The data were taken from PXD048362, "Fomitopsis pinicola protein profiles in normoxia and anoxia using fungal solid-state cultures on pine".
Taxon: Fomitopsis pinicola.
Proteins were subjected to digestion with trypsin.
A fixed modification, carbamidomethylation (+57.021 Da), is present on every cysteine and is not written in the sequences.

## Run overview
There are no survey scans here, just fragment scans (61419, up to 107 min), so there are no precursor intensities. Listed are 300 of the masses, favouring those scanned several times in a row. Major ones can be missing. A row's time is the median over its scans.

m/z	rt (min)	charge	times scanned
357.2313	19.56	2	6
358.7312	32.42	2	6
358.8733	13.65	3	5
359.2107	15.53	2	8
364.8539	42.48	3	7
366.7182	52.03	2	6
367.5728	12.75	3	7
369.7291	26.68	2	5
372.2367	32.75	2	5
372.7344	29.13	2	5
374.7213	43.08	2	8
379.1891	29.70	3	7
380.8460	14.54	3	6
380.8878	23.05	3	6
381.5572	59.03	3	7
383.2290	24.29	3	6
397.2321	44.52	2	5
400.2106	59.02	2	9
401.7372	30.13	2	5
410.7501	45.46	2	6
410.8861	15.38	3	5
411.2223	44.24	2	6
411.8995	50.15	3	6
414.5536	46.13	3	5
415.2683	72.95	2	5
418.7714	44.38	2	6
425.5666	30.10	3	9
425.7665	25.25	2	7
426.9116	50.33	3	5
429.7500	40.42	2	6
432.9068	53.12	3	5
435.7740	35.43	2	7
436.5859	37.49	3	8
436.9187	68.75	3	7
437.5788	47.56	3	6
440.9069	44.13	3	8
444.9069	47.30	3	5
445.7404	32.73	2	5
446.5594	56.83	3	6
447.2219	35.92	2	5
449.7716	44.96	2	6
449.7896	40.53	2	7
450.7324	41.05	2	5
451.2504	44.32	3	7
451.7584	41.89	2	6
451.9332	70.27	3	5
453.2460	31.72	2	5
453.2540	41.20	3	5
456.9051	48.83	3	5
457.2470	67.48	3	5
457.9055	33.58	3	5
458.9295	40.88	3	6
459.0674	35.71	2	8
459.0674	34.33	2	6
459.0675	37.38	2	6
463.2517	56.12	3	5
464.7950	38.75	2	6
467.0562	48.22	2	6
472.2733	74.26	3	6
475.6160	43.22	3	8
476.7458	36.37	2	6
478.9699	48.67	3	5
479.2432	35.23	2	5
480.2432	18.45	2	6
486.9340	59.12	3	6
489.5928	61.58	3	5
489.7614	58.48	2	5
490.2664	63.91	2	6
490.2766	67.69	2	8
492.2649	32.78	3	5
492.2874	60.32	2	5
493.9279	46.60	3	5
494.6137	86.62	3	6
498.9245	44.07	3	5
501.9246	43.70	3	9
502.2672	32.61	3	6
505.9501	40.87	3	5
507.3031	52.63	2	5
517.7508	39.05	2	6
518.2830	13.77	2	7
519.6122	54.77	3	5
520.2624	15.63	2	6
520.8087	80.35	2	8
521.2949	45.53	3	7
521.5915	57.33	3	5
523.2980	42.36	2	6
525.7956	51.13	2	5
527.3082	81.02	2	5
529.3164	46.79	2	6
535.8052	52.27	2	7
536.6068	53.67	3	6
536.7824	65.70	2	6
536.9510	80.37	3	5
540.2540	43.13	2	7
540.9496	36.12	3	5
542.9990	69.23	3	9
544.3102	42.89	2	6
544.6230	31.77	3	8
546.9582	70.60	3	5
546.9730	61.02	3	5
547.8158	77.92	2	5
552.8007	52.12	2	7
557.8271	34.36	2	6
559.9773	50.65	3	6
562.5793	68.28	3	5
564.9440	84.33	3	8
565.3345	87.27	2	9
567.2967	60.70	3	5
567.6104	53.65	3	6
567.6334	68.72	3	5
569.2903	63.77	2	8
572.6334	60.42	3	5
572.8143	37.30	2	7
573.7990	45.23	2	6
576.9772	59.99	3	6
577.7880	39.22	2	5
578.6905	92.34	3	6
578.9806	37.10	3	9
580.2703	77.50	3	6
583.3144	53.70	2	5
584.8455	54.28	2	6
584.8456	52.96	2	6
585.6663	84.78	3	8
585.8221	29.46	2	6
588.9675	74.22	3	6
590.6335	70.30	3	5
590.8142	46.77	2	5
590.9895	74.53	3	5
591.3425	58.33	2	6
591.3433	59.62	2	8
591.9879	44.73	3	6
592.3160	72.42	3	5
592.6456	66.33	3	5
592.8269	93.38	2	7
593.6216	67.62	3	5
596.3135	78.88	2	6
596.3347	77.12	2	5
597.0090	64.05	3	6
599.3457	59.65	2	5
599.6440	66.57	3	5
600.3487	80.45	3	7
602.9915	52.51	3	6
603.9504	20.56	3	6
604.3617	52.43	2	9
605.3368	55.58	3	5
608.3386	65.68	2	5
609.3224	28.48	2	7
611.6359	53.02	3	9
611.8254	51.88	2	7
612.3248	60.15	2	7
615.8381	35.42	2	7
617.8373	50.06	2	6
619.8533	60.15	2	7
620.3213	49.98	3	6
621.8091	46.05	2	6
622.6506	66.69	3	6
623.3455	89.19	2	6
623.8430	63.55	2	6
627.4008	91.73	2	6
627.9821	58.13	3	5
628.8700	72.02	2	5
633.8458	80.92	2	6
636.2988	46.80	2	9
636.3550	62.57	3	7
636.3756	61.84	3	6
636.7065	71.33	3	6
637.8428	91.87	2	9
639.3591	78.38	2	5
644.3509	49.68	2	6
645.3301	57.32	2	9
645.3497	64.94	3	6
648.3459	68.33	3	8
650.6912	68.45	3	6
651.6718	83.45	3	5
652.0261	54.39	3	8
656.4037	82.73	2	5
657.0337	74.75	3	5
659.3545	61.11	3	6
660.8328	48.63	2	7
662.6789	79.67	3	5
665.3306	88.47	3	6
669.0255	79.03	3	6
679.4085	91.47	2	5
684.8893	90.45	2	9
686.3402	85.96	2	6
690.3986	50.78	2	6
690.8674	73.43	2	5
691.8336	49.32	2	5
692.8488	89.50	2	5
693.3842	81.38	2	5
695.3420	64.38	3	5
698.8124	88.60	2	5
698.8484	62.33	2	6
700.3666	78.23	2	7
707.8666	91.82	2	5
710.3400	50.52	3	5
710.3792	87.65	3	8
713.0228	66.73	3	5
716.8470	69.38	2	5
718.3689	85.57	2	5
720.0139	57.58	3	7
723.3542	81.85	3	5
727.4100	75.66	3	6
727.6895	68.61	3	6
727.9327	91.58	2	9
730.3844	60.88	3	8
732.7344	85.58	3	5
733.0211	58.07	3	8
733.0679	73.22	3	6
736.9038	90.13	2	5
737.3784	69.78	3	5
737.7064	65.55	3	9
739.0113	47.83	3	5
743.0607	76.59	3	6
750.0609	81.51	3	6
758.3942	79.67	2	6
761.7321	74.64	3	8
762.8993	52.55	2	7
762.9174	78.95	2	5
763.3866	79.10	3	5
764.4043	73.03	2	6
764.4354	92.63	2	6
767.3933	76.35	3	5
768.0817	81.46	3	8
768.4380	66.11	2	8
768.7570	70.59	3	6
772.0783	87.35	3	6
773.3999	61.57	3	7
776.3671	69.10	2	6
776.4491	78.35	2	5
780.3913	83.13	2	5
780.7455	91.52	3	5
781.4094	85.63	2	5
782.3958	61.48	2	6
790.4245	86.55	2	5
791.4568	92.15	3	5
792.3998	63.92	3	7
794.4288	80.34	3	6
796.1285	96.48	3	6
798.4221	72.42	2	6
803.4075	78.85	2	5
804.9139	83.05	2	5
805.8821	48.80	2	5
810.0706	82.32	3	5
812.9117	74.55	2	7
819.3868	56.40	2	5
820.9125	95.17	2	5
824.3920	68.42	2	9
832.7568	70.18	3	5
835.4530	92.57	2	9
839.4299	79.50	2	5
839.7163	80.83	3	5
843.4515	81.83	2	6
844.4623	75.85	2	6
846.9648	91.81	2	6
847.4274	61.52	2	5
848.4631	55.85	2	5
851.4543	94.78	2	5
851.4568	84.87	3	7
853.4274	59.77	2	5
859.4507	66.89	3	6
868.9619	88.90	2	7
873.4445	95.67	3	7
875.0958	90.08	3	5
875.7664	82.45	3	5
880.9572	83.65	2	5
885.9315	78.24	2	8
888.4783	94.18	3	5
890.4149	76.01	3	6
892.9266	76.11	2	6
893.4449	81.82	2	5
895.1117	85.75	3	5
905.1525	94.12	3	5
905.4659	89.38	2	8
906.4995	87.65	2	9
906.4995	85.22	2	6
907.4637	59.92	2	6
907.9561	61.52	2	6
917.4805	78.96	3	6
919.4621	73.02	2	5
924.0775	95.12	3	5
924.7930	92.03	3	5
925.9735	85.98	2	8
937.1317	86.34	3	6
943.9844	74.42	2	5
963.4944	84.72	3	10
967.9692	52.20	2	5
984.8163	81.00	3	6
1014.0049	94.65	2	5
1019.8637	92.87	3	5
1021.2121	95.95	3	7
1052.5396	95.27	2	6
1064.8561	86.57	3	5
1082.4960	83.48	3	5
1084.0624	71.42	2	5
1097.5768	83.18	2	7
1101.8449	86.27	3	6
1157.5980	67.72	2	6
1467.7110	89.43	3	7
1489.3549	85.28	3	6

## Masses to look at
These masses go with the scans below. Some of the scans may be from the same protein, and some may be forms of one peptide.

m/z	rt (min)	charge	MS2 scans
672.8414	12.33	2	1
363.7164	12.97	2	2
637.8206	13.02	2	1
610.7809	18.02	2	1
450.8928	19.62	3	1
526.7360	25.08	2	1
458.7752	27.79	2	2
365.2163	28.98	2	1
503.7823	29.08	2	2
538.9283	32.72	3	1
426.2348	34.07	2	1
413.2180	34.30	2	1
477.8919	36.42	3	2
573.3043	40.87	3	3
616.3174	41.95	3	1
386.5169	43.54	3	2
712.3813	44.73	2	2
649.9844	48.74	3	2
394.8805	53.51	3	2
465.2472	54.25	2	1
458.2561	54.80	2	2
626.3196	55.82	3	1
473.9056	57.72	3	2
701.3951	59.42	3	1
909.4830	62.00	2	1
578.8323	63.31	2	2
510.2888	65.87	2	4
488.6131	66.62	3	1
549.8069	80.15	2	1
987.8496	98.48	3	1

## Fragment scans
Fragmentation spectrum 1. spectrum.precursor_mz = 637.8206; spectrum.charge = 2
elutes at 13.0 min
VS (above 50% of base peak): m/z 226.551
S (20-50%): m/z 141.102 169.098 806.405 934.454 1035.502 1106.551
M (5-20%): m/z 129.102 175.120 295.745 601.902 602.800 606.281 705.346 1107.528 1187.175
Matched peaks:
| m/z | ion |
|---|---|
| 175.120 | y1 +R |
| 606.281 | y5 |
| 705.346 | y6 +V |
| 806.405 | y7 +T |
| 934.454 | y8 +Q |
| 1035.502 | y9 +T |
| 1106.551 | y10 +A |
| 169.098 | b2 +AP |
| 141.102 | a2 |
Peptide candidates:
#1 APATQTVNTSER (secure)
From: Creatinase/aminopeptidase (FOMPIDRAFT_1025722, S8DQN6, Fomitopsis schrenkii)

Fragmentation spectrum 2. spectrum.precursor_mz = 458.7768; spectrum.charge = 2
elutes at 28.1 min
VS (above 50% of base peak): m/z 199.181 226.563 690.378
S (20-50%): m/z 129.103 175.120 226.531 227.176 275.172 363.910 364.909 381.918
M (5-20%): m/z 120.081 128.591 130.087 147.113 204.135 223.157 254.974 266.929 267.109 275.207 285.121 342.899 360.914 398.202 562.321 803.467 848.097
Matched peaks:
| m/z | ion |
|---|---|
| 147.113 | y1 +K |
| 204.135 | y2 +G |
| 275.172 | y3 +A |
| 562.321 | y6 +SSI |
| 690.378 | y8 +GA |
| 803.467 | y9 +I |
| 227.176 | b2 +II |
| 129.103 | y1-H2O |
| 130.087 | y1-NH3 |
| 199.181 | a2 |
Peptide candidates:
#1 IIGASSIAGK (secure)
From: NAD-binding protein (FOMPIDRAFT_134876, S8EQW0, Fomitopsis schrenkii)

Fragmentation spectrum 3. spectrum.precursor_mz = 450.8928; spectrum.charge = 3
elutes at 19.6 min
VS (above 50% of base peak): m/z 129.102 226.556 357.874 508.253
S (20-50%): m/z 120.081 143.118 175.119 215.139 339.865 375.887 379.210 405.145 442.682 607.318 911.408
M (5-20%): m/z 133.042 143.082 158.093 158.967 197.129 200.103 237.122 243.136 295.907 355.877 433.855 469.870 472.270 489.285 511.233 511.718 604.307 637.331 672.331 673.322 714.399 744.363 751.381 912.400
Matched peaks:
| m/z | ion |
|---|---|
| 175.119 | y1 +R |
| 379.210 | y3 +GF |
| 508.253 | y4 +E |
| 607.318 | y5 +V |
| 158.093 | y1-NH3 |
| 143.118 | a2 |
| 120.081 | immonium F |
Peptide candidates:
#1 AVKNDSEVEGFR (probable)
From: Creatinase/aminopeptidase (FOMPIDRAFT_1025722, S8DQN6, Fomitopsis schrenkii)

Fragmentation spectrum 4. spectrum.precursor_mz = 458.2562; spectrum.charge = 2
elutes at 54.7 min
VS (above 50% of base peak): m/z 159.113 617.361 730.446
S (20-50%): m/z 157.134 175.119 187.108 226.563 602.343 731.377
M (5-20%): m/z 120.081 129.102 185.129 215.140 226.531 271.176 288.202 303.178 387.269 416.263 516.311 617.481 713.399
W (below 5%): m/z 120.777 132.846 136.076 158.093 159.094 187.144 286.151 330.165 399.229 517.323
Matched peaks:
| m/z | ion |
|---|---|
| 175.119 | y1 +R |
| 303.178 | y2 +Q |
| 416.263 | y3 +L |
| 602.343 | y4 +W |
| 185.129 | b2 +AL |
| 158.093 | y1-NH3 |
| 286.151 | y2-NH3 |
| 157.134 | a2 |
| 159.094 | immonium W |
Peptide candidates:
#1 ALEWLQR (secure)
From: Creatinase/aminopeptidase (FOMPIDRAFT_1025722, S8DQN6, Fomitopsis schrenkii)

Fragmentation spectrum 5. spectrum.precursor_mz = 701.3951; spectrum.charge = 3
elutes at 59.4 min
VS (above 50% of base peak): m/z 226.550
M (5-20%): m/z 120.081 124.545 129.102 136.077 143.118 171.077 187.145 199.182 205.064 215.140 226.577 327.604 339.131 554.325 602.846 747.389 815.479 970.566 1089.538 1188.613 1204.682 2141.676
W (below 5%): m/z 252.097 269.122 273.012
Matched peaks:
| m/z | ion |
|---|---|
| 970.566 | y8 |
| 554.325 | y9++ +H |
| 1204.682 | y10 +P |
| 602.846 | y10++ |
| 815.479 | y14++ |
| 269.122 | b3-H2O |
Peptide candidates:
#1 QSASVIVVNPHNEVLLVQR (uncertain)
From: Nudix hydrolase domain-containing protein (FOMPIDRAFT_1037232, S8E6M2, Fomitopsis schrenkii), if the peptide is right

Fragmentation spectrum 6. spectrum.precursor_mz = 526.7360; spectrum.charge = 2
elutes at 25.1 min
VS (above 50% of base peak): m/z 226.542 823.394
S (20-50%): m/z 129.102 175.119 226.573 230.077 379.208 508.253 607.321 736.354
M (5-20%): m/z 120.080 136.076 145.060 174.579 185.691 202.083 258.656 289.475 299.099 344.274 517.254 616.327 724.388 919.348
Against scan 3, the neutral mass is about 298.20 Da lighter. Recurring here: scan 3's y1, y3, y4 and y5.
Matched peaks:
| m/z | ion |
|---|---|
| 175.119 | y1 +R |
| 379.208 | y3 +GF |
| 508.253 | y4 +E |
| 607.321 | y5 +V |
| 823.394 | y7 +SE |
| 230.077 | b2 +ND |
| 299.099 | b3-H2O |
| 202.083 | a2 |
| 120.080 | immonium F |
Peptide candidates:
#1 NDSEVEGFR (secure)
From: Creatinase/aminopeptidase (FOMPIDRAFT_1025722, S8DQN6, Fomitopsis schrenkii)

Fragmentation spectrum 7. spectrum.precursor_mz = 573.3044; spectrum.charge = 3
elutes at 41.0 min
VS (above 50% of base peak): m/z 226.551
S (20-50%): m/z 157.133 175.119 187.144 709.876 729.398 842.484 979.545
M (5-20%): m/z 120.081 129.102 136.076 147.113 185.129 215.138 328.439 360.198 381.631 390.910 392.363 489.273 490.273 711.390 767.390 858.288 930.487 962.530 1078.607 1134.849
Matched peaks:
| m/z | ion |
|---|---|
| 175.119 | y1 +R |
| 360.198 | y3 +GQ |
| 729.398 | y6 +QQI |
| 842.484 | y7 +I |
| 979.545 | y8 +H |
| 490.273 | y8++ |
| 1078.607 | y9 +V |
| 709.876 | y13++ |
| 767.390 | y14++ +D |
| 185.129 | b2 +IA |
| 157.133 | a2 |
Peptide candidates:
#1 IADGPDAVHIQQIGQR (secure)
From: Acyl-CoA dehydrogenase NM domain-like protein (FOMPIDRAFT_1022729, S8FX83, Fomitopsis schrenkii)

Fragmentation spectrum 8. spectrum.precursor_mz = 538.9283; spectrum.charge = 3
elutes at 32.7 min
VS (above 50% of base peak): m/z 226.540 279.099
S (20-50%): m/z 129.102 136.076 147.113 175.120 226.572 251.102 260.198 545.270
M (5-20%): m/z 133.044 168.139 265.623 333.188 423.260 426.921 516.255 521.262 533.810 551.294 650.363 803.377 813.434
Matched peaks:
| m/z | ion |
|---|---|
| 175.120 | y1 +R |
| 333.188 | y3 +TG |
| 545.270 | y5 +PD |
| 551.294 | b5 |
| 650.363 | b6 +V |
| 813.434 | b7 +Y |
| 133.044 | immonium C(cam) |
| 136.076 | immonium Y |
Peptide candidates:
#1 NVSHLVYPCPDTGR (probable)
From: L-2-hydroxyglutarate dehydrogenase, mitochondrial (FOMPIDRAFT_128789, S8FN86, Fomitopsis schrenkii)

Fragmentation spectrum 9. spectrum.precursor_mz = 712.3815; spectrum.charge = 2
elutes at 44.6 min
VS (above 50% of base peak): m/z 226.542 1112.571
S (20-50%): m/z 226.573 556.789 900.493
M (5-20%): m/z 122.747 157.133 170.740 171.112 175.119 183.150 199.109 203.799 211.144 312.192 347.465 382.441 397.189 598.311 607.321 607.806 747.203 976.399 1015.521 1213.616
Matched peaks:
| m/z | ion |
|---|---|
| 175.119 | y1 +R |
| 900.493 | y9 |
| 1015.521 | y10 +D |
| 1112.571 | y11 +P |
| 556.789 | y11++ |
| 1213.616 | y12 +T |
| 607.321 | y12++ |
| 211.144 | b2 +LP |
| 312.192 | b3 +T |
| 598.311 | y12-H2O++ |
| 183.150 | a2 |
| 171.112 | int PT-CO |
| 199.109 | int PT |
Peptide candidates:
#1 LPTPDGGQEVIAAR (probable)
From: Nudix hydrolase domain-containing protein (FOMPIDRAFT_1037232, S8E6M2, Fomitopsis schrenkii)

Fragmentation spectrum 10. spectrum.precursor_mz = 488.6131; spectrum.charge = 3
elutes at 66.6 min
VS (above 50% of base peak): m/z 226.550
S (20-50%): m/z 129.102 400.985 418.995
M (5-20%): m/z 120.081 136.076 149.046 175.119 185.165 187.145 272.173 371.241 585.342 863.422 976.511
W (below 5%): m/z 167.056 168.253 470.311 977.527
Matched peaks:
| m/z | ion |
|---|---|
| 175.119 | y1 +R |
| 272.173 | y2 +P |
| 371.241 | y3 +V |
| 470.311 | y4 +V |
| 585.342 | y5 +D |
| 863.422 | y7 +YD |
| 976.511 | y8 +L |
| 185.165 | a2 |
| 120.081 | immonium F |
| 136.076 | immonium Y |
Peptide candidates:
#1 IVFKLYDDVVPR (secure)
From: Peptidyl-prolyl cis-trans isomerase (FOMPIDRAFT_1024852, S8F8E9, Fomitopsis schrenkii)

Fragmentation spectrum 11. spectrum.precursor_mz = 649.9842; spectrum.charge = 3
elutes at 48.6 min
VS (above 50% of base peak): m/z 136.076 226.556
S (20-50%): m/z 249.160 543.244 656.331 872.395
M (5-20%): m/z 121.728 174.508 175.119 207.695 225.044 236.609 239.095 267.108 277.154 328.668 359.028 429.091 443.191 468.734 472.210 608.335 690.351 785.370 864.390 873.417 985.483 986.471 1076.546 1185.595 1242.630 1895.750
Matched peaks:
| m/z | ion |
|---|---|
| 175.119 | y1 +R |
| 472.210 | y3 +HC |
| 236.609 | y3++ |
| 543.244 | y4 +A |
| 656.331 | y5 +L |
| 328.668 | y5++ |
| 785.370 | y6 +E |
| 872.395 | y7 +S |
| 985.483 | y8 +I |
| 1185.595 | y10 +TV |
| 1242.630 | y11 +G |
| 690.351 | y12++ +H |
| 277.154 | b2 +YL |
| 864.390 | b7 |
| 1076.546 | b9 +VI |
| 249.160 | a2 |
| 267.108 | int EH |
| 136.076 | immonium Y |
Peptide candidates:
#1 YLYEHGTVISELAHCR (secure)
From: Acyl-CoA dehydrogenase NM domain-like protein (FOMPIDRAFT_1022729, S8FX83, Fomitopsis schrenkii)

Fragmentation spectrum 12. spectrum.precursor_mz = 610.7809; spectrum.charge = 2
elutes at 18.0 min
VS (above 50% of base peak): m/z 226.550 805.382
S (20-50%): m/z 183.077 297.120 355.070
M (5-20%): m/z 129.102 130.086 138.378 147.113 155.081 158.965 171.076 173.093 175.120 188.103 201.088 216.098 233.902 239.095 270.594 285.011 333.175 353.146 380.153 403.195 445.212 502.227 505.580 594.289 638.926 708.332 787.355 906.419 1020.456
Matched peaks:
| m/z | ion |
|---|---|
| 147.113 | y1 +K |
| 333.175 | y3 +GE |
| 594.289 | y5 +NF |
| 708.332 | y6 +N |
| 805.382 | y7 +P |
| 403.195 | y7++ |
| 906.419 | y8 +T |
| 1020.456 | y9 +N |
| 201.088 | b2 +EA |
| 129.102 | y1-H2O |
| 130.086 | y1-NH3 |
| 445.212 | y8-NH3++ |
| 502.227 | y9-NH3++ |
| 183.077 | b2-H2O |
| 297.120 | b3-H2O |
| 173.093 | a2 |
| 188.103 | int NT-CO |
| 216.098 | int NT |
Peptide candidates:
#1 EANTPNNFGEK (secure)
From: Creatinase/aminopeptidase (FOMPIDRAFT_1025722, S8DQN6, Fomitopsis schrenkii)

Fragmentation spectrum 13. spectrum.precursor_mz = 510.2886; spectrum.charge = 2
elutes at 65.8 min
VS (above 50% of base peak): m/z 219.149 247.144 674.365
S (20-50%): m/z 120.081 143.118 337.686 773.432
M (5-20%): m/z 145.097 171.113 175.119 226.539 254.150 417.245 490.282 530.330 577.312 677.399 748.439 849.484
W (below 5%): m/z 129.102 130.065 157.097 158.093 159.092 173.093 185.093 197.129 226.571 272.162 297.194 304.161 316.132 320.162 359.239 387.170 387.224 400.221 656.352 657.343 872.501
Matched peaks:
| m/z | ion |
|---|---|
| 175.119 | y1 +R |
| 359.239 | y3 +AL |
| 490.282 | y4 +M |
| 577.312 | y5 +S |
| 674.365 | y6 +P |
| 337.686 | y6++ |
| 773.432 | y7 +V |
| 387.224 | y7++ |
| 872.501 | y8 +V |
| 247.144 | b2 +FV |
| 158.093 | y1-NH3 |
| 656.352 | y6-H2O |
| 657.343 | y6-NH3 |
| 219.149 | a2 |
| 157.097 | int PS-CO |
| 185.093 | int PS |
| 197.129 | int VP |
| 316.132 | int PSM |
| 387.170 | int PSMA |
| 120.081 | immonium F |
Peptide candidates:
#1 FVVPSMALR (secure)
From: Acyl-CoA dehydrogenase NM domain-like protein (FOMPIDRAFT_1022729, S8FX83, Fomitopsis schrenkii)
Probable co-eluting peptide: GITAFIIER (2+), giving b2 171.113, b3 272.162, y2 304.161, y3 417.245, y4 530.330, y5 677.399, y6 748.439, y7 849.484

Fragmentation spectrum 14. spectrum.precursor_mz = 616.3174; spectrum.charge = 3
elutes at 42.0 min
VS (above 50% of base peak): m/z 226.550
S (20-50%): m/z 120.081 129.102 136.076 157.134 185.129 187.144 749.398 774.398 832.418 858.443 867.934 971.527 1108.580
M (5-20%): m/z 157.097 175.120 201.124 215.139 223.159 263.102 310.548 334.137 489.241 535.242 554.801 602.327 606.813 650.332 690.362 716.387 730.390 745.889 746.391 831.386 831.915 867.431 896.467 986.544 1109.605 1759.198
Compared with scan 7, the neutral mass is about 129.04 Da heavier. Shared peaks include that scan's b2. Shifted by that mass, divided by the ion's charge: that scan's y3 to 489.241 (y4 here), y6 to 858.443 (y7 here), y7 to 971.527 (y8 here), y8 to 1108.580 (y9 here), y8++ to 554.801 (y9++ here).
Matched peaks:
| m/z | ion |
|---|---|
| 489.241 | y4 |
| 602.327 | y5 +I |
| 730.390 | y6 +Q |
| 858.443 | y7 +Q |
| 971.527 | y8 +I |
| 1108.580 | y9 +H |
| 554.801 | y9++ |
| 745.889 | y13++ |
| 774.398 | y14++ +G |
| 831.915 | y15++ +D |
| 867.431 | y16++ +A |
| 185.129 | b2 +IA |
| 157.134 | a2 |
| 746.391 | y13++ isotope |
| 832.418 | y15++ isotope |
| 867.934 | y16++ isotope |
Peptide candidates:
#1 IADGPDAVHIQQIGQRE (secure)
From: Acyl-CoA dehydrogenase NM domain-like protein (FOMPIDRAFT_1022729, S8FX83, Fomitopsis schrenkii)

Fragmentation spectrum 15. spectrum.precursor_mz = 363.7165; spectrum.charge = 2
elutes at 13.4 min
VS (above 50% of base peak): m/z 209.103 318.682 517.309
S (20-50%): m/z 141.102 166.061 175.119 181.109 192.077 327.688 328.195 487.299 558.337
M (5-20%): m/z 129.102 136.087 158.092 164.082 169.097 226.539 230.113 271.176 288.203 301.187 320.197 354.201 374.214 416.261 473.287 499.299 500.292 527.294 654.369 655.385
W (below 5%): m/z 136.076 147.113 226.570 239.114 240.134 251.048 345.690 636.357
Matched peaks:
| m/z | ion |
|---|---|
| 175.119 | y1 +R |
| 374.214 | y3 +AQ |
| 487.299 | y4 +L |
| 558.337 | y5 +A |
| 655.385 | y6 +P |
| 328.195 | y6++ |
| 169.097 | b2 +AP |
| 240.134 | b3 +A |
| 158.092 | y1-NH3 |
| 141.102 | a2 |
Peptide candidates:
#1 APALAQR (secure)
From: Acyl-CoA dehydrogenase NM domain-like protein (FOMPIDRAFT_1022729, S8FX83, Fomitopsis schrenkii)

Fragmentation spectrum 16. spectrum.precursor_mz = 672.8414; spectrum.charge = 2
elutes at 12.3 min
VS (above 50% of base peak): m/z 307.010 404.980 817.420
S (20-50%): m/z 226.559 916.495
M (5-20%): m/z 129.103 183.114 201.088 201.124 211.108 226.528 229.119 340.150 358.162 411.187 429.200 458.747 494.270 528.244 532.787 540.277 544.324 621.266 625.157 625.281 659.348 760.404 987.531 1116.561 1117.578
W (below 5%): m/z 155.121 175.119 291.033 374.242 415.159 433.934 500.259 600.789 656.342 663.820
Matched peaks:
| m/z | ion |
|---|---|
| 544.324 | y5 |
| 659.348 | y6 +D |
| 760.404 | y7 +T |
| 817.420 | y8 +G |
| 916.495 | y9 +V |
| 458.747 | y9++ |
| 987.531 | y10 +A |
| 494.270 | y10++ |
| 1116.561 | y11 +E |
| 229.119 | b2 +EV |
| 358.162 | b3 +E |
| 429.200 | b4 +A |
| 129.103 | y1-H2O |
| 211.108 | b2-H2O |
| 340.150 | b3-H2O |
| 411.187 | b4-H2O |
| 201.124 | a2 |
Peptide candidates:
#1 EVEAVGTDSGRPK (secure)
From: Peptidyl-prolyl cis-trans isomerase (FOMPIDRAFT_1024852, S8F8E9, Fomitopsis schrenkii)

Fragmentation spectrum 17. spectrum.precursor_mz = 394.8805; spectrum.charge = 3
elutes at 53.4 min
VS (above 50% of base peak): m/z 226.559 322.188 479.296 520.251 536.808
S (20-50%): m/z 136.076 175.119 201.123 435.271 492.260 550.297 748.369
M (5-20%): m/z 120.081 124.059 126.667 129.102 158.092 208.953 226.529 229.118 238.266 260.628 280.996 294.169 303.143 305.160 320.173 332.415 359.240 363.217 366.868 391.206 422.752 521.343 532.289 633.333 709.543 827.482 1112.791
Matched peaks:
| m/z | ion |
|---|---|
| 175.119 | y1 +R |
| 322.188 | y2 +F |
| 435.271 | y3 +L |
| 550.297 | y4 +D |
| 320.173 | b2 +YR |
| 391.206 | b3 +A |
| 520.251 | b4 +E |
| 260.628 | b4++ |
| 633.333 | b5 +L |
| 748.369 | b6 +D |
| 158.092 | y1-NH3 |
| 305.160 | y2-NH3 |
| 532.289 | y4-H2O |
| 303.143 | b2-NH3 |
| 363.217 | a3 |
| 201.123 | int LD-CO |
| 229.118 | int LD |
| 120.081 | immonium F |
| 136.076 | immonium Y |
Peptide candidates:
#1 YRAELDLFR (secure)
From: Creatinase/aminopeptidase (FOMPIDRAFT_1025722, S8DQN6, Fomitopsis schrenkii)

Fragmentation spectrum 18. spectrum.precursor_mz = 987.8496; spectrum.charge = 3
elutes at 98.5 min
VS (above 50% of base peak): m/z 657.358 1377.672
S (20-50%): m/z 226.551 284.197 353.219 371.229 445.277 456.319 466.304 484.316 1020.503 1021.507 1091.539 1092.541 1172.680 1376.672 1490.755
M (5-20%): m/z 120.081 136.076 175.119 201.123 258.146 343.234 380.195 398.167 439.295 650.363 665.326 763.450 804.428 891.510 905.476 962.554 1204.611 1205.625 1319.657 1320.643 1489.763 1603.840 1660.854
Matched peaks:
| m/z | ion |
|---|---|
| 175.119 | y1 +R |
| 650.363 | y5 |
| 763.450 | y6 +I |
| 891.510 | y7 +Q |
| 962.554 | y8 +A |
| 1172.680 | y10 +PL |
| 1603.840 | y14 |
| 120.081 | immonium F |
| 136.076 | immonium Y |
Peptide candidates:
#1 VVDTAIQAFGAEGVSQDTPLAQIYAQLR (probable)
From: Acyl-CoA dehydrogenase NM domain-like protein (FOMPIDRAFT_1022729, S8FX83, Fomitopsis schrenkii)
Probable co-eluting peptide: LSLGLIGDLADTFPDGQIK (2+), giving b2 201.123, b4 371.229, y4 445.277, b5 484.316, y6 657.358, y7 804.428, y8 905.476, y9 1020.503, y10 1091.539, y12 1319.657, y13 1376.672, y14 1489.763

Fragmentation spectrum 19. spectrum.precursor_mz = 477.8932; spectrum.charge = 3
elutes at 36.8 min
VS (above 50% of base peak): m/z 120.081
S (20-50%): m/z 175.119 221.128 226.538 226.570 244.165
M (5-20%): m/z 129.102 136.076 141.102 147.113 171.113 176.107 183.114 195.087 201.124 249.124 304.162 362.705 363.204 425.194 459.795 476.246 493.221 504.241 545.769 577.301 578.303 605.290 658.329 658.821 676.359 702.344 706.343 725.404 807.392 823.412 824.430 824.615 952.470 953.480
Matched peaks:
| m/z | ion |
|---|---|
| 175.119 | y1 +R |
| 304.162 | y2 +E |
| 504.241 | y4 +AE |
| 605.290 | y5 +T |
| 702.344 | y6 +P |
| 425.194 | b3 +TWH |
| 120.081 | immonium F |
Peptide candidates:
#1 TWHFGTPTAEER (secure)
From: Creatinase/aminopeptidase (FOMPIDRAFT_1025722, S8DQN6, Fomitopsis schrenkii)

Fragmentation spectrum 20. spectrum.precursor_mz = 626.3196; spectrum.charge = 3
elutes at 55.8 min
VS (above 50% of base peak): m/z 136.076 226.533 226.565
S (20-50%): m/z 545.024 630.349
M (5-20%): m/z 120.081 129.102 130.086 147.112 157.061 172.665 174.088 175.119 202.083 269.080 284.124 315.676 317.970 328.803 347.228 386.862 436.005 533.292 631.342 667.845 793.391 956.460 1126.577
Matched peaks:
| m/z | ion |
|---|---|
| 147.112 | y1 +K |
| 347.228 | y3 +SL |
| 533.292 | y5 +AD |
| 630.349 | y6 +P |
| 315.676 | y6++ |
| 956.460 | y8 +YY |
| 1126.577 | y10 +GL |
| 667.845 | y12++ +HA |
| 202.083 | b2 +NS |
| 129.102 | y1-H2O |
| 130.086 | y1-NH3 |
| 174.088 | a2 |
| 284.124 | int PAD |
| 136.076 | immonium Y |
Peptide candidates:
#1 NSEVIHAGLYYPADSLK (secure)
From: L-2-hydroxyglutarate dehydrogenase, mitochondrial (FOMPIDRAFT_128789, S8FN86, Fomitopsis schrenkii)

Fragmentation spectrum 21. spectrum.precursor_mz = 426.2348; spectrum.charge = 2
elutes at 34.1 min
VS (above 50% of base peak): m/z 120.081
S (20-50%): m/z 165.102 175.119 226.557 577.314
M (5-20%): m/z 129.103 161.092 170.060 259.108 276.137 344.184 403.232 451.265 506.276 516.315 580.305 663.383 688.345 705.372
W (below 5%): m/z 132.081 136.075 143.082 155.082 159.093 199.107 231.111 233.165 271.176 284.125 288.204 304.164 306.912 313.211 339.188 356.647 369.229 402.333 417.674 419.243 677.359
Matched peaks:
| m/z | ion |
|---|---|
| 175.119 | y1 +R |
| 304.164 | y2 +E |
| 403.232 | y3 +V |
| 516.315 | y4 +L |
| 663.383 | y5 +F |
| 677.359 | b6 |
| 161.092 | a2 |
| 120.081 | immonium F |
Peptide candidates:
#1 STFLVER (probable)
From: L-2-hydroxyglutarate dehydrogenase, mitochondrial (FOMPIDRAFT_128789, S8FN86, Fomitopsis schrenkii)

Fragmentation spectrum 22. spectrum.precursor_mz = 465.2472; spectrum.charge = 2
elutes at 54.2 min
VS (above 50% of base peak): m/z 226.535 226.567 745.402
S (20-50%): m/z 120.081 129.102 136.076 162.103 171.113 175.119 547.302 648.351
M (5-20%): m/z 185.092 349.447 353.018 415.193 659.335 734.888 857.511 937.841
Matched peaks:
| m/z | ion |
|---|---|
| 175.119 | y1 +R |
| 547.302 | y4 +QML |
| 648.351 | y5 +T |
| 745.402 | y6 +P |
| 185.092 | b2 +[+42.0106]-AA |
Peptide candidates:
#1 [+42.0106]-AAPTQMLR (secure)
From: NAD-binding protein (FOMPIDRAFT_134876, S8EQW0, Fomitopsis schrenkii)

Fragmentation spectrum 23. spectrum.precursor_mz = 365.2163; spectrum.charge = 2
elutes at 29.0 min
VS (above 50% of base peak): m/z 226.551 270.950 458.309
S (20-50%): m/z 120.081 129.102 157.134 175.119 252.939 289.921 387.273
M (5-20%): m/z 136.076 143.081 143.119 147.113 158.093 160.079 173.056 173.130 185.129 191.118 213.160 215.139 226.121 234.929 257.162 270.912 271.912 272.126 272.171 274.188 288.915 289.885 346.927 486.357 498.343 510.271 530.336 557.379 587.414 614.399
Matched peaks:
| m/z | ion |
|---|---|
| 175.119 | y1 +R |
| 274.188 | y2 +V |
| 387.273 | y3 +L |
| 458.309 | y4 +A |
| 557.379 | y5 +V |
| 614.399 | y6 +G |
| 173.056 | b2 +DG |
| 272.126 | b3 +V |
| 158.093 | y1-NH3 |
| 257.162 | y2-NH3 |
Peptide candidates:
#1 DGVALVR (secure)
From: Creatinase/aminopeptidase (FOMPIDRAFT_1025722, S8DQN6, Fomitopsis schrenkii)

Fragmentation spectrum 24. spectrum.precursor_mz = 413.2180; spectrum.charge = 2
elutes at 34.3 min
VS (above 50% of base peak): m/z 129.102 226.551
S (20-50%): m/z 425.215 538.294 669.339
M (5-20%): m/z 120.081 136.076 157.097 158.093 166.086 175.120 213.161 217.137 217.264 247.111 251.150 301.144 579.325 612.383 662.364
Matched peaks:
| m/z | ion |
|---|---|
| 175.120 | y1 +R |
| 425.215 | y3 +SY |
| 538.294 | y4 +L |
| 669.339 | y5 +M |
| 157.097 | b2 +GV |
| 158.093 | y1-NH3 |
| 129.102 | a2 |
| 136.076 | immonium Y |
Peptide candidates:
#1 GVMLSYR (probable)
From: NAD-binding protein (FOMPIDRAFT_134876, S8EQW0, Fomitopsis schrenkii)

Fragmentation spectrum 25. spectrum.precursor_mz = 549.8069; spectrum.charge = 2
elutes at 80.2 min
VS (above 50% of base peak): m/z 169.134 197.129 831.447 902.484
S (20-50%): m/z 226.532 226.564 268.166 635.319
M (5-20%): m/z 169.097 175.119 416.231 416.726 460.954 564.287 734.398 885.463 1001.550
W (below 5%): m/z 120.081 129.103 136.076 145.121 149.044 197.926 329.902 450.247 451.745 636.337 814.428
Matched peaks: none
Peptide candidates: no peptide assigned

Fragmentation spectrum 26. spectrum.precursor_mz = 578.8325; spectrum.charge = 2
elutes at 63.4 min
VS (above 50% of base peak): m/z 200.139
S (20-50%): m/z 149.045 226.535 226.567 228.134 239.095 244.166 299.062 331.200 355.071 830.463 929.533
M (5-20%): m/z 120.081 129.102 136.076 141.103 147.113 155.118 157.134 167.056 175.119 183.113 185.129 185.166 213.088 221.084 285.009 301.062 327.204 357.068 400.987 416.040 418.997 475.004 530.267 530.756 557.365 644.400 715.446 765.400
Matched peaks:
| m/z | ion |
|---|---|
| 147.113 | y1 +K |
| 244.166 | y2 +P |
| 331.200 | y3 +S |
| 557.365 | y5 +LL |
| 644.400 | y6 +S |
| 830.463 | y8 +DA |
| 929.533 | y9 +V |
| 228.134 | b2 +NL |
| 327.204 | b3 +V |
| 129.102 | y1-H2O |
| 200.139 | a2 |
Peptide candidates:
#1 NLVDASLLSPK (secure)
From: Creatinase/aminopeptidase (FOMPIDRAFT_1025722, S8DQN6, Fomitopsis schrenkii)

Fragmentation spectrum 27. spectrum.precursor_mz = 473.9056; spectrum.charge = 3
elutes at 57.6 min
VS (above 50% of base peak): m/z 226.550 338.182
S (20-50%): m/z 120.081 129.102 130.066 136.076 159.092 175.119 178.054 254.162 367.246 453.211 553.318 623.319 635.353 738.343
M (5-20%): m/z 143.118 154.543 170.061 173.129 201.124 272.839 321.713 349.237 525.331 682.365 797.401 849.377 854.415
Matched peaks:
| m/z | ion |
|---|---|
| 175.119 | y1 +R |
| 338.182 | y2 +Y |
| 453.211 | y3 +D |
| 623.319 | y5 +GL |
| 738.343 | y6 +D |
| 254.162 | b2 +RP |
| 367.246 | b3 +L |
| 553.318 | b4 +W |
| 682.365 | b5 +E |
| 797.401 | b6 +D |
| 854.415 | b7 +G |
| 849.377 | y7-H2O |
| 349.237 | b3-H2O |
| 525.331 | a4 |
| 136.076 | immonium Y |
| 159.092 | immonium W |
Peptide candidates:
#1 RPLWEDGLDYR (secure)
From: Creatinase/aminopeptidase (FOMPIDRAFT_1025722, S8DQN6, Fomitopsis schrenkii)

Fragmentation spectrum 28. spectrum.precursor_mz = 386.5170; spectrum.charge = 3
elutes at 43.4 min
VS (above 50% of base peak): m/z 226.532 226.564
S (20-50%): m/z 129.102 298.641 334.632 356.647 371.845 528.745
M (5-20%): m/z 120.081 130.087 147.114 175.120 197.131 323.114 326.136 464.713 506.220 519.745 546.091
Matched peaks: none
Peptide candidates: no reliable match

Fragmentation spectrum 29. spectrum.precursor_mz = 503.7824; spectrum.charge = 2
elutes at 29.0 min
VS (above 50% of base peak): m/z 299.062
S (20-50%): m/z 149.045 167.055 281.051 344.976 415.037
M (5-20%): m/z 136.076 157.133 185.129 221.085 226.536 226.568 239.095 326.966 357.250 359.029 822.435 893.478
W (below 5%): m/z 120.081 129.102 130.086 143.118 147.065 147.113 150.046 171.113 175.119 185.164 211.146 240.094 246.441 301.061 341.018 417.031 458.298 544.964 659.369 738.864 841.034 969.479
Matched peaks:
| m/z | ion |
|---|---|
| 147.113 | y1 +K |
| 357.250 | y3 +PL |
| 458.298 | y4 +T |
| 659.369 | y6 +NS |
| 822.435 | y7 +Y |
| 893.478 | y8 +A |
| 185.129 | b2 +IA |
| 129.102 | y1-H2O |
| 130.086 | y1-NH3 |
| 157.133 | a2 |
| 136.076 | immonium Y |
Peptide candidates:
#1 IAYNSTPLK (secure)
From: Creatinase/aminopeptidase (FOMPIDRAFT_1025722, S8DQN6, Fomitopsis schrenkii)

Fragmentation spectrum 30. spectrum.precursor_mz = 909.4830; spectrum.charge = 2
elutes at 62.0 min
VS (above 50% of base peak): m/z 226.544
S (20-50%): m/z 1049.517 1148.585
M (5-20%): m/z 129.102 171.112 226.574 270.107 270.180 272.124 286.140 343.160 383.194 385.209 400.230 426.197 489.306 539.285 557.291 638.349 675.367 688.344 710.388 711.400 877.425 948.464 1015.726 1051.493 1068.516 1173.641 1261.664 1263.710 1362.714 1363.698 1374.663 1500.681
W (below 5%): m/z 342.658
Matched peaks:
| m/z | ion |
|---|---|
| 489.306 | y4 |
| 675.367 | y6 +AD |
| 877.425 | y8 +SD |
| 948.464 | y9 +A |
| 1049.517 | y10 +T |
| 1148.585 | y11 +V |
| 1261.664 | y12 +I |
| 1362.714 | y13 +T |
| 171.112 | b2 +IG |
| 270.180 | b3 +V |
| 385.209 | b4 +D |
| 557.291 | b6 +AT |
| 129.102 | y1-H2O |
| 539.285 | b6-H2O |
| 272.124 | int GVD |
| 286.140 | int VDA |
| 343.160 | int GVDA |
Peptide candidates:
#1 IGVDATIVTASDADTIQK (probable)
From: Creatinase/aminopeptidase (FOMPIDRAFT_1025722, S8DQN6, Fomitopsis schrenkii)

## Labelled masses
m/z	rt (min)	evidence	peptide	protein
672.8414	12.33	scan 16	EVEAVGTDSGRPK	Peptidyl-prolyl cis-trans isomerase (S8F8E9)
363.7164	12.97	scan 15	APALAQR	Acyl-CoA dehydrogenase NM domain-like protein (S8FX83)
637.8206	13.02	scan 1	APATQTVNTSER	Creatinase/aminopeptidase (S8DQN6)
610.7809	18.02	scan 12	EANTPNNFGEK	Creatinase/aminopeptidase (S8DQN6)
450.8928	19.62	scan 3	AVKNDSEVEGFR	Creatinase/aminopeptidase (S8DQN6)
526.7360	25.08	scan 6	NDSEVEGFR	Creatinase/aminopeptidase (S8DQN6)
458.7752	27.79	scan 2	IIGASSIAGK	NAD-binding protein (S8EQW0)
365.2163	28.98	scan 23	DGVALVR	Creatinase/aminopeptidase (S8DQN6)
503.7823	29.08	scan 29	IAYNSTPLK	Creatinase/aminopeptidase (S8DQN6)
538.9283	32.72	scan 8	NVSHLVYPCPDTGR	L-2-hydroxyglutarate dehydrogenase, mitochondrial (S8FN86)
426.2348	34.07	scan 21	STFLVER	L-2-hydroxyglutarate dehydrogenase, mitochondrial (S8FN86)
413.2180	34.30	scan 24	GVMLSYR	NAD-binding protein (S8EQW0)
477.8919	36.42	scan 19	TWHFGTPTAEER	Creatinase/aminopeptidase (S8DQN6)
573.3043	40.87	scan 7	IADGPDAVHIQQIGQR	Acyl-CoA dehydrogenase NM domain-like protein (S8FX83)
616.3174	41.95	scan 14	IADGPDAVHIQQIGQRE	Acyl-CoA dehydrogenase NM domain-like protein (S8FX83)
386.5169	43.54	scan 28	not assigned	-
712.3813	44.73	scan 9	LPTPDGGQEVIAAR	Nudix hydrolase domain-containing protein (S8E6M2)
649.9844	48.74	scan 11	YLYEHGTVISELAHCR	Acyl-CoA dehydrogenase NM domain-like protein (S8FX83)
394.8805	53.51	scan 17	YRAELDLFR	Creatinase/aminopeptidase (S8DQN6)
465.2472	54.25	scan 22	[+42.0106]-AAPTQMLR	NAD-binding protein (S8EQW0)
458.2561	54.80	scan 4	ALEWLQR	Creatinase/aminopeptidase (S8DQN6)
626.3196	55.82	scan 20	NSEVIHAGLYYPADSLK	L-2-hydroxyglutarate dehydrogenase, mitochondrial (S8FN86)
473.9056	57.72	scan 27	RPLWEDGLDYR	Creatinase/aminopeptidase (S8DQN6)
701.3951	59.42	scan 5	QSASVIVVNPHNEVLLVQR (uncertain)	Nudix hydrolase domain-containing protein (S8E6M2), if the peptide is right
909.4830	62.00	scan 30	IGVDATIVTASDADTIQK	Creatinase/aminopeptidase (S8DQN6)
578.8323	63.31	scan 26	NLVDASLLSPK	Creatinase/aminopeptidase (S8DQN6)
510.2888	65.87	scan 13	FVVPSMALR	Acyl-CoA dehydrogenase NM domain-like protein (S8FX83)
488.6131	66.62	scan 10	IVFKLYDDVVPR	Peptidyl-prolyl cis-trans isomerase (S8F8E9)
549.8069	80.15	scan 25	not assigned	-
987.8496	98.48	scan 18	VVDTAIQAFGAEGVSQDTPLAQIYAQLR	Acyl-CoA dehydrogenase NM domain-like protein (S8FX83)

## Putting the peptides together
- Scans 1, 3, 4, 6, 12, 17, 19, 23, 26, 27, 29 and 30: 12 peptides of Creatinase/aminopeptidase (FOMPIDRAFT_1025722, S8DQN6, Fomitopsis schrenkii). These scans cover residues 2-13, 118-135, 320-331, 337-343, 370-378, 431-442, 475-485, 509-517, 546-556, 572-582 and 608-614 of its 620 residues.
- Scans 2, 22 and 24: 3 peptides of NAD-binding protein (FOMPIDRAFT_134876, S8EQW0, Fomitopsis schrenkii). These scans cover residues 2-9, 130-136 and 151-160 of its 276 residues.
- Scans 7, 11, 13, 14, 15 and 18: 6 peptides of Acyl-CoA dehydrogenase NM domain-like protein (FOMPIDRAFT_1022729, S8FX83, Fomitopsis schrenkii). These scans cover residues 317-332, 366-402, 406-422 and 426-432 of its 453 residues.
- Scans 8, 20 and 21: 3 peptides of L-2-hydroxyglutarate dehydrogenase, mitochondrial (FOMPIDRAFT_128789, S8FN86, Fomitopsis schrenkii). These scans cover residues 51-57, 69-85 and 290-303 of its 462 residues.
- Scans 10 and 16: 2 peptides of Peptidyl-prolyl cis-trans isomerase (FOMPIDRAFT_1024852, S8F8E9, Fomitopsis schrenkii). These scans cover residues 18-29 and 139-151 of its 162 residues.